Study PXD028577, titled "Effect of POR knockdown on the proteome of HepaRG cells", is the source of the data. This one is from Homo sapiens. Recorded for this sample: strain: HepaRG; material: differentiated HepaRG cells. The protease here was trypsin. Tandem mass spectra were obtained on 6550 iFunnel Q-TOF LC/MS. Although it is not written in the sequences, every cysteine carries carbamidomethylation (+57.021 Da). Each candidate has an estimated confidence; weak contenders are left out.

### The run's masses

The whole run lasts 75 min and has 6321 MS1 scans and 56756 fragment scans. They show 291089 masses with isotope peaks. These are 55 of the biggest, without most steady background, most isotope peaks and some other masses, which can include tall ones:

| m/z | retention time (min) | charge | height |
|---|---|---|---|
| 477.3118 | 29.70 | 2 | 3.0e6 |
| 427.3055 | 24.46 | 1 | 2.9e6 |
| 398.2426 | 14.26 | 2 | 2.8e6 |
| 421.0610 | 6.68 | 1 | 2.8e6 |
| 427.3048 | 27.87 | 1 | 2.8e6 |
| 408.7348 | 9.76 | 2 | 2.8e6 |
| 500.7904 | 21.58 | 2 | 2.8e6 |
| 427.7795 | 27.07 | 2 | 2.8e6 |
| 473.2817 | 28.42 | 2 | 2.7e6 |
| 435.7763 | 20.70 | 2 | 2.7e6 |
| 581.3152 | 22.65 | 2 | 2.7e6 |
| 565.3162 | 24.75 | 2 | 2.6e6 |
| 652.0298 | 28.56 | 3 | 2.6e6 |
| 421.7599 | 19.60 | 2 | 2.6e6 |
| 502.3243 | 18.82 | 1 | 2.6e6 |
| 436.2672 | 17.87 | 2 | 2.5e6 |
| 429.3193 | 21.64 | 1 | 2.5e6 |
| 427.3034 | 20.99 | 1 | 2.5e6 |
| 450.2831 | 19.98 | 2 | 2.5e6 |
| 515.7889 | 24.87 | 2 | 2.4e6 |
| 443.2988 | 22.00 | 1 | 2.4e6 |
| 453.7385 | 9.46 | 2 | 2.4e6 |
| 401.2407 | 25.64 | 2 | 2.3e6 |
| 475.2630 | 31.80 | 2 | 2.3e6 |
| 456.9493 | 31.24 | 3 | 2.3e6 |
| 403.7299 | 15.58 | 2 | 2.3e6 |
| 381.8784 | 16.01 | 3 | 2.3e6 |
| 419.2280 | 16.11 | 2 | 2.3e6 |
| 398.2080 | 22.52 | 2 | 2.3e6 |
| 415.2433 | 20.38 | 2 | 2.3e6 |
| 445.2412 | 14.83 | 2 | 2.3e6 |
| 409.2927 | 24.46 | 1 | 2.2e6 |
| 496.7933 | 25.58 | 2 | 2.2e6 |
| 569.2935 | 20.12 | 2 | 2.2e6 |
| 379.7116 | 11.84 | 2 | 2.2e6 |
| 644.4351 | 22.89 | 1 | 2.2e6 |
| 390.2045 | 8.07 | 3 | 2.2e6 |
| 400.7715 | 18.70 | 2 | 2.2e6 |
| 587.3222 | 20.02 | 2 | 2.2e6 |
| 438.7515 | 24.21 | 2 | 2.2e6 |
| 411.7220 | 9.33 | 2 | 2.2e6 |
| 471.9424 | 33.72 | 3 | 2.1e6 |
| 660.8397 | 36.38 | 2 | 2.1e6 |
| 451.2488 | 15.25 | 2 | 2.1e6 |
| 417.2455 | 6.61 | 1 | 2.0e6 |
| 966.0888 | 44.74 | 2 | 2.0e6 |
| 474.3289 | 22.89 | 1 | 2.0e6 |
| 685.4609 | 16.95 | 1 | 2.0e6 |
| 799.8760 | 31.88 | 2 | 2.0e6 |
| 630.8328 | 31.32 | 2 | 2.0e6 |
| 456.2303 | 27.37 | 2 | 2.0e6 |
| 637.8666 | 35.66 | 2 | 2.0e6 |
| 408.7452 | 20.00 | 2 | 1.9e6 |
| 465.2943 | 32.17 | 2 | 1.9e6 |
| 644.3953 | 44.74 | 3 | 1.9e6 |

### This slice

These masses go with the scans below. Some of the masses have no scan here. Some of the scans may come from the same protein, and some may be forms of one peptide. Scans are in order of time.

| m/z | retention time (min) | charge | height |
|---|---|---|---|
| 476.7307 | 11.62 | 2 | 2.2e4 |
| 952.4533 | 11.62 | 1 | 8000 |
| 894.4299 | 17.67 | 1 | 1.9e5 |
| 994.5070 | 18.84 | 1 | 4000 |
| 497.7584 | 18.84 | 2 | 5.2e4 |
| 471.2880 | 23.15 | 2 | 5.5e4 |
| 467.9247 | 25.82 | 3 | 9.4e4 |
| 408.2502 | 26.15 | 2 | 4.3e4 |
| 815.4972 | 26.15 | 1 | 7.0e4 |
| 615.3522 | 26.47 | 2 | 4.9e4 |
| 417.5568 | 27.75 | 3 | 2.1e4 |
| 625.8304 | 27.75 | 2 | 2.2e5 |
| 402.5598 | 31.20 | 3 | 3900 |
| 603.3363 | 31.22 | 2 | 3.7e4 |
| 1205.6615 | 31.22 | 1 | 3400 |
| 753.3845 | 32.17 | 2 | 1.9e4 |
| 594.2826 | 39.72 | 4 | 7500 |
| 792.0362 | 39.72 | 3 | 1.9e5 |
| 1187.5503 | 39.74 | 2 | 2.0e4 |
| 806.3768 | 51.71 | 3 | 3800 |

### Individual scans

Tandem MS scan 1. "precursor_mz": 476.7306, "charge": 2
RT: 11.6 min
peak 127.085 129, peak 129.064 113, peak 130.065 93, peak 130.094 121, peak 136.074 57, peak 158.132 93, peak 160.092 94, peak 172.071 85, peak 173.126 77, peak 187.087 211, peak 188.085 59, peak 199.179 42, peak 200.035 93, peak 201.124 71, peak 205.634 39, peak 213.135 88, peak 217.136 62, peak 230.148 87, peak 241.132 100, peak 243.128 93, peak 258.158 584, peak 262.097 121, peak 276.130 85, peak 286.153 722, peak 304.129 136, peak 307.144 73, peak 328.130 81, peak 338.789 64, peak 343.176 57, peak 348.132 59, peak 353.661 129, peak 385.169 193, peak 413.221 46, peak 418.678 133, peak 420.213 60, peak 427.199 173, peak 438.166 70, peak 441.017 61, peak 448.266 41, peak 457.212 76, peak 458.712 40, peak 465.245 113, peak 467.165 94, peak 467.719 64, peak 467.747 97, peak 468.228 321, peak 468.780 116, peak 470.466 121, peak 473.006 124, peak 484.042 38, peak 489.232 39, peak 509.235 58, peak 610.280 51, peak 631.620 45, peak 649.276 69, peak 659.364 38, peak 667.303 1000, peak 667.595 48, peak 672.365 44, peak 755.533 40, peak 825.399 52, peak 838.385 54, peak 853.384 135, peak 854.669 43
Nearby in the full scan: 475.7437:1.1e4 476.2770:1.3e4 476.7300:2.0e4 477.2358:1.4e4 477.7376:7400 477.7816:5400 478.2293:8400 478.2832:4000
Fragment assignments: 509.235 (y4); 610.280 (y5 +T); 667.303 (y6 +G); 853.384 (y7 +W); 427.199 (y7^2+); 286.153 (b2 +VW); 343.176 (b3 +G); 230.148 (y2-H2O); 418.678 (y7-NH3^2+); 258.158 (a2); 467.719 (prec-H2O^2+)
Call: VWGTTCTK
Est. probability: 0.90
Competing matches: -
Source protein: Bifunctional 3'-phosphoadenosine 5'-phosphosulfate synthase 2 (PAPSS2, O95340)

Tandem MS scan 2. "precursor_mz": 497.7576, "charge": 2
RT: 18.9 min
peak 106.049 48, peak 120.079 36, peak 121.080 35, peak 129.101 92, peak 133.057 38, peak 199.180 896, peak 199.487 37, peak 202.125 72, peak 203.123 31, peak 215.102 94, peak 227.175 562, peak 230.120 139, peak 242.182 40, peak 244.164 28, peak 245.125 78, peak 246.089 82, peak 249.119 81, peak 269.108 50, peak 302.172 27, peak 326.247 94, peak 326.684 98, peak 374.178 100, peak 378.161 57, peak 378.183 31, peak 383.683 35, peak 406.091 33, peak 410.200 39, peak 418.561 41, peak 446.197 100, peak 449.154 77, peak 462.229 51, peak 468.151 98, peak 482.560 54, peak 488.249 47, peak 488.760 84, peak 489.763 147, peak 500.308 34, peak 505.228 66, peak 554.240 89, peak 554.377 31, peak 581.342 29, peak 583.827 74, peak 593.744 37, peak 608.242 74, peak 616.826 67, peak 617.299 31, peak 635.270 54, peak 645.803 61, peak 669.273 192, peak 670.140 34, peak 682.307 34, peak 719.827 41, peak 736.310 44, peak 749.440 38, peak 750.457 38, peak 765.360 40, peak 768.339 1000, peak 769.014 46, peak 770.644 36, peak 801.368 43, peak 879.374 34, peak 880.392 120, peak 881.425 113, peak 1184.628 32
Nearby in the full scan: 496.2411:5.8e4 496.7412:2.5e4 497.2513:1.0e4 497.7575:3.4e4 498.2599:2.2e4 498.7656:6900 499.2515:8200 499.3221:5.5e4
Fragment assignments: 554.240 (y4); 669.273 (y5 +D); 768.339 (y6 +V); 881.425 (y7 +L); 227.175 (b2 +IL); 326.247 (b3 +V); 129.101 (y1-H2O); 199.180 (a2); 488.760 (prec-H2O^2+); 215.102 (int(VD))
Call: ILVDYDEK
Est. probability: 0.95
Competing matches: -
Source protein: 4-hydroxyphenylpyruvate dioxygenase (HPD, P32754)

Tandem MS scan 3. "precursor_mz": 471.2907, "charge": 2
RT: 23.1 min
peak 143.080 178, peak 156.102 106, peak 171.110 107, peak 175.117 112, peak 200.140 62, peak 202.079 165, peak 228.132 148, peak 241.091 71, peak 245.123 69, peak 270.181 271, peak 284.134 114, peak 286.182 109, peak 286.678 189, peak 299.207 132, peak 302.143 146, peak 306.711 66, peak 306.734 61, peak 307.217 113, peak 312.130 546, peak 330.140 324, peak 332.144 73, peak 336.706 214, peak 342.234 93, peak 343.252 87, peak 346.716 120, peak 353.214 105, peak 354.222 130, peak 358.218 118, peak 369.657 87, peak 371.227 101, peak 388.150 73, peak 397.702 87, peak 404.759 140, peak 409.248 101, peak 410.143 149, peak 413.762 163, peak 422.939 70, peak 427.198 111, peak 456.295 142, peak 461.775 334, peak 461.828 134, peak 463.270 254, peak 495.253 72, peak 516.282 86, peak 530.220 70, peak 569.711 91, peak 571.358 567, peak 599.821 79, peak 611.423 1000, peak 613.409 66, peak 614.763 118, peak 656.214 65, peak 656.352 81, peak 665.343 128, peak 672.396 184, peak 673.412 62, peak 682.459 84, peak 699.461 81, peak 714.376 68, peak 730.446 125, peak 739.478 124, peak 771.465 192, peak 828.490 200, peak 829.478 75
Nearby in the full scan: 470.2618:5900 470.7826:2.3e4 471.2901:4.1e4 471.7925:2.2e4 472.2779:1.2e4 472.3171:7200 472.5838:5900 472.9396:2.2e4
Fragment assignments: none
Call: unassigned

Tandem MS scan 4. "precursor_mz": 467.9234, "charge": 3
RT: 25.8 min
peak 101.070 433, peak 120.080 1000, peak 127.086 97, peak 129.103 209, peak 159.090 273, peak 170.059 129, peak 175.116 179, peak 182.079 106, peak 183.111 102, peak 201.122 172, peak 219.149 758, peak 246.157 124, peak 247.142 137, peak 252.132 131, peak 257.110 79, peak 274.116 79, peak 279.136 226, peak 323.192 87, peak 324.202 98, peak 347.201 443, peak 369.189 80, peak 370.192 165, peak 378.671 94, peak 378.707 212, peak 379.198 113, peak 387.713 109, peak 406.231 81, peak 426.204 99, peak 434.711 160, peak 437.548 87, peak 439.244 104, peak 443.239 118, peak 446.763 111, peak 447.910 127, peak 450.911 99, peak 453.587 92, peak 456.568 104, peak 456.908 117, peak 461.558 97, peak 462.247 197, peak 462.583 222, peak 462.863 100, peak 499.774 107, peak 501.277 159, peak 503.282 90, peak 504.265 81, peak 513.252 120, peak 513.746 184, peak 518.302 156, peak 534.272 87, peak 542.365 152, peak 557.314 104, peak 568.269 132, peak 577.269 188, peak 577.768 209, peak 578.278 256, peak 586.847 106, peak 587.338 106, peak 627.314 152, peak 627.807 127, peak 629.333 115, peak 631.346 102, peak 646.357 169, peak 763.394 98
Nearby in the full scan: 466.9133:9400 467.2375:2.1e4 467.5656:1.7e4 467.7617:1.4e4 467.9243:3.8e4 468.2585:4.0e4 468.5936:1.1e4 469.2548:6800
Fragment assignments: 175.116 (y1 +R); 323.192 (y5^2+); 387.713 (y6^2+ +E); 443.239 (b7^2+); 378.707 (y6-H2O^2+); 379.198 (y6-NH3^2+); 101.070 (a1); 462.247 (prec-NH3^3+); 159.090 (Imm-W); 462.583 (prec-NH3^3+ M+1)
Call: QIWSLEKLDNR
Est. probability: 0.50
Competing matches: TVQAGLGQADALTR selected as M+1 (confidence 0.20)
More than one sequence is compatible with the scan.
Source protein: Kinesin-like protein KIF13B (KIF13B, Q9NQT8), if the peptide is right

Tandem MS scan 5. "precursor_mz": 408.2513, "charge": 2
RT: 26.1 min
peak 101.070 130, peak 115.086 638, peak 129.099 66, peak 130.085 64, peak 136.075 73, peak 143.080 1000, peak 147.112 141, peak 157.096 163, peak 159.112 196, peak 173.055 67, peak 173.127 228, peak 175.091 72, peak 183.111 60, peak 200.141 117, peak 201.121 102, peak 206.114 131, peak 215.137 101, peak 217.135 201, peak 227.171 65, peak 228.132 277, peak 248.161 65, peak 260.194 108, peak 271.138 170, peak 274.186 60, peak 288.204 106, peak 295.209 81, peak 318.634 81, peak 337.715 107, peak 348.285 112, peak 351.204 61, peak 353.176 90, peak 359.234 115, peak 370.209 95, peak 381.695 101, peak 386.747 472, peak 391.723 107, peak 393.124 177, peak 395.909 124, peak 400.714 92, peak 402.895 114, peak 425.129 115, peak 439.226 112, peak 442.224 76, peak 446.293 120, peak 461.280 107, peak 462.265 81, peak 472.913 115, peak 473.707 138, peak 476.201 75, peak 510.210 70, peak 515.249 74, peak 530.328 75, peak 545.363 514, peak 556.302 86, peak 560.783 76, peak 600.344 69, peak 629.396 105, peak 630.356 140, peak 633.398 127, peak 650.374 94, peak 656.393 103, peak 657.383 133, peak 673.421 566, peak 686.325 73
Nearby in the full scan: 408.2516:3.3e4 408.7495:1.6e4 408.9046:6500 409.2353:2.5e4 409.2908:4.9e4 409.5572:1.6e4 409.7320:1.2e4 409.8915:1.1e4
Fragment assignments: 147.112 (y1 +K); 260.194 (y2 +L); 446.293 (y4 +SV); 545.363 (y5 +V); 673.421 (y6 +Q); 143.080 (b1 +[Carbamyl]-V); 271.138 (b2 +Q); 370.209 (b3 +V); 556.302 (b5 +SV); 130.085 (y1-NH3); 215.137 (y4-NH3^2+); 656.393 (y6-NH3); 353.176 (b3-NH3); 439.226 (b4-H2O); 115.086 (a1); 228.132 (int(QV)); 101.070 (Imm-Q)
Call: [Carbamyl]-VQVSVLK
Est. probability: 0.85
Competing matches: -
Source protein: Argininosuccinate synthase (ASS1, P00966)

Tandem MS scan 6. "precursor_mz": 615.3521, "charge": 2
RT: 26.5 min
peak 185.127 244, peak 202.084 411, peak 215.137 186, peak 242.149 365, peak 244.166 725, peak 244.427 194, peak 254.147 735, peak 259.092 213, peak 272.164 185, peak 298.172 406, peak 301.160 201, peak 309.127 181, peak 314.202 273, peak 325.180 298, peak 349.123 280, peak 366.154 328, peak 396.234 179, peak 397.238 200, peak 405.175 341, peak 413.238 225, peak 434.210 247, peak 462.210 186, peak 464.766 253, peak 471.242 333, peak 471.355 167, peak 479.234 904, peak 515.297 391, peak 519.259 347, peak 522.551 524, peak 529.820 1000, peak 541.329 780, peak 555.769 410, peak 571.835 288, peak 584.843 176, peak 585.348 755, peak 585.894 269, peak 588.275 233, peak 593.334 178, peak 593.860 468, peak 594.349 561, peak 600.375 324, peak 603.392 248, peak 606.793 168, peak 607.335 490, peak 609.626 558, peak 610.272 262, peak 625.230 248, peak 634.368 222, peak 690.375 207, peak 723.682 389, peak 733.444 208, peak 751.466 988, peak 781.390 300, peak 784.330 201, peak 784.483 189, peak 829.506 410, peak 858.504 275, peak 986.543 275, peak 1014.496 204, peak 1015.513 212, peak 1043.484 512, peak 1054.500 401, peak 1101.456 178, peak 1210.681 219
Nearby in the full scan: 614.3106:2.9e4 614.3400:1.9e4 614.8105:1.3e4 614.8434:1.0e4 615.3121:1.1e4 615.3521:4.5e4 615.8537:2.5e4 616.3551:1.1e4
Fragment assignments: 244.166 (y2 +PK); 541.329 (y5 +PVT); 751.466 (y7 +PI); 529.820 (y10^2+ +HGI); 309.127 (b2 +[Carbamyl]-QH); 366.154 (b3 +G); 479.234 (b4 +I); 986.543 (b9); 349.123 (b3-NH3); 462.210 (b4-NH3)
Call: [Carbamyl]-QHGIPIPVTPK
Est. probability: 0.85
Competing matches: -
Source protein: Argininosuccinate synthase (ASS1, P00966)

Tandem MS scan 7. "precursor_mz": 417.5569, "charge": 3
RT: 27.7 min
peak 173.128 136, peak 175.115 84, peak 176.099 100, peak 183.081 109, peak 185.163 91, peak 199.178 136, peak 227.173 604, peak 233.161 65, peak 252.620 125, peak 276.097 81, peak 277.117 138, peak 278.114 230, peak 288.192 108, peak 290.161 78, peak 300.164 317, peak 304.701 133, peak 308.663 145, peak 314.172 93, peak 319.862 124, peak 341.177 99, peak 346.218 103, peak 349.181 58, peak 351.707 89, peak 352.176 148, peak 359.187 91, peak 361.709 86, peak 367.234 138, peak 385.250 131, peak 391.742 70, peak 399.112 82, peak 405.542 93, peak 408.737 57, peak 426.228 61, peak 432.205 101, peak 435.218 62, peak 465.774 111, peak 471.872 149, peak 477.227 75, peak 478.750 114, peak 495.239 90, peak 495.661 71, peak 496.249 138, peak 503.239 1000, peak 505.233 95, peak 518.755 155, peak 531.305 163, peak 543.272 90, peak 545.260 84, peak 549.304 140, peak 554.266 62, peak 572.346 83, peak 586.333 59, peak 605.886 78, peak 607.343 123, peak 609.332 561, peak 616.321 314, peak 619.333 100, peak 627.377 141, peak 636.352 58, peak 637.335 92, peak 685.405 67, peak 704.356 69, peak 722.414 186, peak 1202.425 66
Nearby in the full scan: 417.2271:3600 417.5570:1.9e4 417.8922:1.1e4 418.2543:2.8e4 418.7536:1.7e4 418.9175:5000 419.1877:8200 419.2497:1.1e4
Fragment assignments: 276.097 (y2 +PC); 432.205 (y3 +R); 503.239 (y4 +A); 616.321 (y5 +L); 308.663 (y5^2+); 352.176 (y6^2+ +S); 478.750 (y9-H2O^2+)
Call: YLLGTSLARPC
Est. probability: 0.99
Competing matches: -
Source protein: Argininosuccinate synthase (ASS1, P00966)

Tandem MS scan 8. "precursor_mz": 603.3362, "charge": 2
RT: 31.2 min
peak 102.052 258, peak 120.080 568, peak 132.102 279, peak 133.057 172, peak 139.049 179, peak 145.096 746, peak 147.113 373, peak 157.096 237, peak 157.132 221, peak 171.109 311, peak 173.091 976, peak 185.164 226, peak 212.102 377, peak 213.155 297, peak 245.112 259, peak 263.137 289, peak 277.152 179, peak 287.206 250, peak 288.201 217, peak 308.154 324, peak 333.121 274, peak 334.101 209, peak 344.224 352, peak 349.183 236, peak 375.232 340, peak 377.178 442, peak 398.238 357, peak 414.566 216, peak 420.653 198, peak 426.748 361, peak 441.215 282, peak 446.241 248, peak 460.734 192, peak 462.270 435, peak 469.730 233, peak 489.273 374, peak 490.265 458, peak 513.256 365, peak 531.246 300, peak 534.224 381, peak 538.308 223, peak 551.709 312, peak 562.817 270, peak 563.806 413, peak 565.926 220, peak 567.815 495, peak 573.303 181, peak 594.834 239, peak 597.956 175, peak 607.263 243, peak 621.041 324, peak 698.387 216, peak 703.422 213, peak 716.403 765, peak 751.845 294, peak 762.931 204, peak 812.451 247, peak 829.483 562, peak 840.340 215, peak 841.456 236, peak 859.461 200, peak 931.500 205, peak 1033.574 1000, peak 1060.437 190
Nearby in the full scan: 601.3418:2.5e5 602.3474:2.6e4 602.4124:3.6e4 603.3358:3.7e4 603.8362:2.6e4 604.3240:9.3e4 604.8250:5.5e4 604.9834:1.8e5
Fragment assignments: 288.201 (y2 +LR); 375.232 (y3 +S); 489.273 (y4 +N); 716.403 (y6 +NI); 829.483 (y7 +I); 1033.574 (y9 +GF); 567.815 (y10^2+ +T); 173.091 (b2 +AT); 377.178 (b4 +GF); 490.265 (b5 +I); 698.387 (y6-H2O); 812.451 (y7-NH3); 212.102 (b3-H2O); 145.096 (a2); 349.183 (a4); 462.270 (a5); 120.080 (Imm-F)
Call: ATGFININSLR
Est. probability: 0.99
Competing matches: -
Source protein: Argininosuccinate synthase (ASS1, P00966)

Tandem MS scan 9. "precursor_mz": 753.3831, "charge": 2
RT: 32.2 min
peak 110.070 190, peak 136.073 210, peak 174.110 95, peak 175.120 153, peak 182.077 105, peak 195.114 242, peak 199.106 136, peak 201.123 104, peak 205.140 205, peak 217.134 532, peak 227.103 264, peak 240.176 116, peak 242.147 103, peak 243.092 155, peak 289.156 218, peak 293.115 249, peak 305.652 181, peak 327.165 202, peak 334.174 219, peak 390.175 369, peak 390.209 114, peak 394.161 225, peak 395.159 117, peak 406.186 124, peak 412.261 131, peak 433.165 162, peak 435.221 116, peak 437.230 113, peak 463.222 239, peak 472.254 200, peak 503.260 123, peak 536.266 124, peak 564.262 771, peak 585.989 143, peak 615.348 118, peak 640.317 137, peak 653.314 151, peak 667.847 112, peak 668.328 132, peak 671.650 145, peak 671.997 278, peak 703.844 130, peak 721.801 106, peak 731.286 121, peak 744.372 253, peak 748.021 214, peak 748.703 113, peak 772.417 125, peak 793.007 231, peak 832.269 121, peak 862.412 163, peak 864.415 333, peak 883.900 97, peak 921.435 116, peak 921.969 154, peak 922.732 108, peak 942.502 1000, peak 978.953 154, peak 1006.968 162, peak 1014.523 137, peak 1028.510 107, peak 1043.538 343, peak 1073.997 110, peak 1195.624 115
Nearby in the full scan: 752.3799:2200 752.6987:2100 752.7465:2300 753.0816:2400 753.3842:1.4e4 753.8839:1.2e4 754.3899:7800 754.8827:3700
Fragment assignments: 390.175 (y3 +YHA); 503.260 (y4 +L); 942.502 (y9); 1043.538 (y10 +T); 668.328 (y12^2+ +YE); 334.174 (b3 +GIY); 463.222 (b4 +E); 564.262 (b5 +T); 435.221 (a4); 536.266 (a5); 744.372 (prec-H2O^2+); 327.165 (int(TPAG)); 394.161 (int(YET)); 110.070 (Imm-H); 136.073 (Imm-Y)
Call: GIYETPAGTILYHA
Est. probability: 0.70
Competing matches: -
Source protein: Argininosuccinate synthase (ASS1, P00966), if the peptide is right

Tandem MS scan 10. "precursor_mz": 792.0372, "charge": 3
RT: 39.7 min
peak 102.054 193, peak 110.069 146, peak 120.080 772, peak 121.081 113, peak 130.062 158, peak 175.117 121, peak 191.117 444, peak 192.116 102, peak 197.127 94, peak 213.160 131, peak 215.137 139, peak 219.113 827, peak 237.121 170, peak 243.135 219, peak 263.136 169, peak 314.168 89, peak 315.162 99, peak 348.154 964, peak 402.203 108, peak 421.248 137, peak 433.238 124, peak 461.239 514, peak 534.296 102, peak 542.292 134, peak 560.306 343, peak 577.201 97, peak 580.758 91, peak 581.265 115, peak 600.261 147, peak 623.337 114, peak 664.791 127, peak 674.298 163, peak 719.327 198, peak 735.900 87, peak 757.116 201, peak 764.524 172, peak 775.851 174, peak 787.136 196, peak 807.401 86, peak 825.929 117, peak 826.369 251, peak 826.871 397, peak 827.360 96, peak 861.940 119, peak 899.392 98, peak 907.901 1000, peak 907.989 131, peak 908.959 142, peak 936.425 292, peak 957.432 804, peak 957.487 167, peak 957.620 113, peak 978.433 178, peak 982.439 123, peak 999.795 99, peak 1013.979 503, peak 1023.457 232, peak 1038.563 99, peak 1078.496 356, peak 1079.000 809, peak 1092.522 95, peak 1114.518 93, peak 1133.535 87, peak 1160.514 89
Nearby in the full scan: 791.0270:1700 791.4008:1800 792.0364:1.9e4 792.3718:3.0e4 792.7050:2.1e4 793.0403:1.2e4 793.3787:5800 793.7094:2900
Fragment assignments: 175.117 (y1 +R); 936.425 (y7); 1023.457 (y8 +S); 1160.514 (y9 +H); 580.758 (y9^2+); 775.851 (y12^2+ +GFW); 826.369 (y13^2+ +T); 907.901 (y14^2+ +Y); 957.432 (y15^2+ +V); 1013.979 (y16^2+ +L); 1078.496 (y17^2+ +E); 219.113 (b2 +FA); 348.154 (b3 +E); 461.239 (b4 +L); 560.306 (b5 +V); 664.791 (y10-H2O^2+); 899.392 (y14-NH3^2+); 542.292 (b5-H2O); 191.117 (a2); 213.160 (int(LV)); 215.137 (int(EL-CO)); 243.135 (int(EL)); 314.168 (int(AEL)); 102.054 (Imm-E); 110.069 (Imm-H); 120.080 (Imm-F); 121.081 (Imm-F M+1); 581.265 (y9^2+ M+1); 826.871 (y13^2+ M+1); 1079.000 (y17^2+ M+1)
Call: FAELVYTGFWHSPECEFVR
Est. probability: 0.99
Competing matches: -
Source protein: Argininosuccinate synthase (ASS1, P00966)

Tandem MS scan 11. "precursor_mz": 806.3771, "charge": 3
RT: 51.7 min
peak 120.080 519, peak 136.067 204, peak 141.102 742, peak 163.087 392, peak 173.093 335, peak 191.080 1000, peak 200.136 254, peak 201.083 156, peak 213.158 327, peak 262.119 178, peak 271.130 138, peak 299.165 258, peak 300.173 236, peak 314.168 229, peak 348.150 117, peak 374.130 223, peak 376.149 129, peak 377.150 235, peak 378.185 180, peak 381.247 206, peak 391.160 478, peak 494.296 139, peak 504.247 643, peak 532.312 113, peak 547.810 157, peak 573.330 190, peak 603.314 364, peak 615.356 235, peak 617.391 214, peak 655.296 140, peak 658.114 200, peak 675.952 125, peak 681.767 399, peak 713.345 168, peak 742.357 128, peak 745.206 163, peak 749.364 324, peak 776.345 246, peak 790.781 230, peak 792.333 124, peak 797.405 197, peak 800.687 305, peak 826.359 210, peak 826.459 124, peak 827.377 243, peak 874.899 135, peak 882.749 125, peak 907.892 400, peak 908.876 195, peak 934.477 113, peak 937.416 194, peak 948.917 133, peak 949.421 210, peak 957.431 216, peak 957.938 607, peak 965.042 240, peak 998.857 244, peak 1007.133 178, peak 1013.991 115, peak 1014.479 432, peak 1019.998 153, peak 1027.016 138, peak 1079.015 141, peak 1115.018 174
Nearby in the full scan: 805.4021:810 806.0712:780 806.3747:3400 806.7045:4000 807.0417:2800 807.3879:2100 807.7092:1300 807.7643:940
Fragment assignments: 826.359 (y13^2+); 907.892 (y14^2+ +Y); 957.431 (y15^2+ +V); 1013.991 (y16^2+ +L); 191.080 (b1 +[Carbamyl]-F); 262.119 (b2 +A); 391.160 (b3 +E); 504.247 (b4 +L); 603.314 (b5 +V); 948.917 (y15-NH3^2+); 163.087 (a1); 800.687 (prec-NH3^3+); 314.168 (int(AEL)); 120.080 (Imm-F); 949.421 (y15-NH3^2+ M+1)
Call: [Carbamyl]-FAELVYTGFWHSPECEFVR
Est. probability: 0.40
Competing matches: -
Source protein: Argininosuccinate synthase (ASS1, P00966), if the peptide is right

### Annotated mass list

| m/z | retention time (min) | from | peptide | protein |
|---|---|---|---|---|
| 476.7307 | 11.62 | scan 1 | VWGTTCTK | PAPSS2 |
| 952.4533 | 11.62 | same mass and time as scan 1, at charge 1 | VWGTTCTK | PAPSS2 |
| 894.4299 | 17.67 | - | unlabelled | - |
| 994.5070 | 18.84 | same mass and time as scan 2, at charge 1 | ILVDYDEK | HPD |
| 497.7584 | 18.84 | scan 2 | ILVDYDEK | HPD |
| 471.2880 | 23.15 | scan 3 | unlabelled | - |
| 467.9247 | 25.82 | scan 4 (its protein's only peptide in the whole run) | QIWSLEKLDNR (uncertain) | KIF13B, if the peptide is right (rests on one peptide) |
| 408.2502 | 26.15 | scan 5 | [Carbamyl]-VQVSVLK | ASS1 |
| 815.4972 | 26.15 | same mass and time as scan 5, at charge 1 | [Carbamyl]-VQVSVLK | ASS1 |
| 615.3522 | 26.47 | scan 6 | [Carbamyl]-QHGIPIPVTPK | ASS1 |
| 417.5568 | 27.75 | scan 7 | YLLGTSLARPC | ASS1 |
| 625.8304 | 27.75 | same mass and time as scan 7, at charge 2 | YLLGTSLARPC | ASS1 |
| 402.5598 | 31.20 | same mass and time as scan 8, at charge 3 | ATGFININSLR | ASS1 |
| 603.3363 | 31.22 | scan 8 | ATGFININSLR | ASS1 |
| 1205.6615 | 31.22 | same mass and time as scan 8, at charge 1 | ATGFININSLR | ASS1 |
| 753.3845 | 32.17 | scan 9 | GIYETPAGTILYHA (uncertain) | ASS1, if the peptide is right |
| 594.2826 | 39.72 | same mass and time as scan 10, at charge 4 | FAELVYTGFWHSPECEFVR | ASS1 |
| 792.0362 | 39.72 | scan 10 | FAELVYTGFWHSPECEFVR | ASS1 |
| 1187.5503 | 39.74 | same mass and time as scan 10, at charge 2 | FAELVYTGFWHSPECEFVR | ASS1 |
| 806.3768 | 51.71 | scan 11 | [Carbamyl]-FAELVYTGFWHSPECEFVR (only a guess) | ASS1, if the peptide is right |

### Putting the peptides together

- Scans 5, 6, 7, 8 and 10: 5 peptides of Argininosuccinate synthase (ASS1, P00966). These scans cover residues 87-97, 166-176, 317-335, 349-355 and 388-398 of its 412 residues. Scans 9 and 11 may belong here too.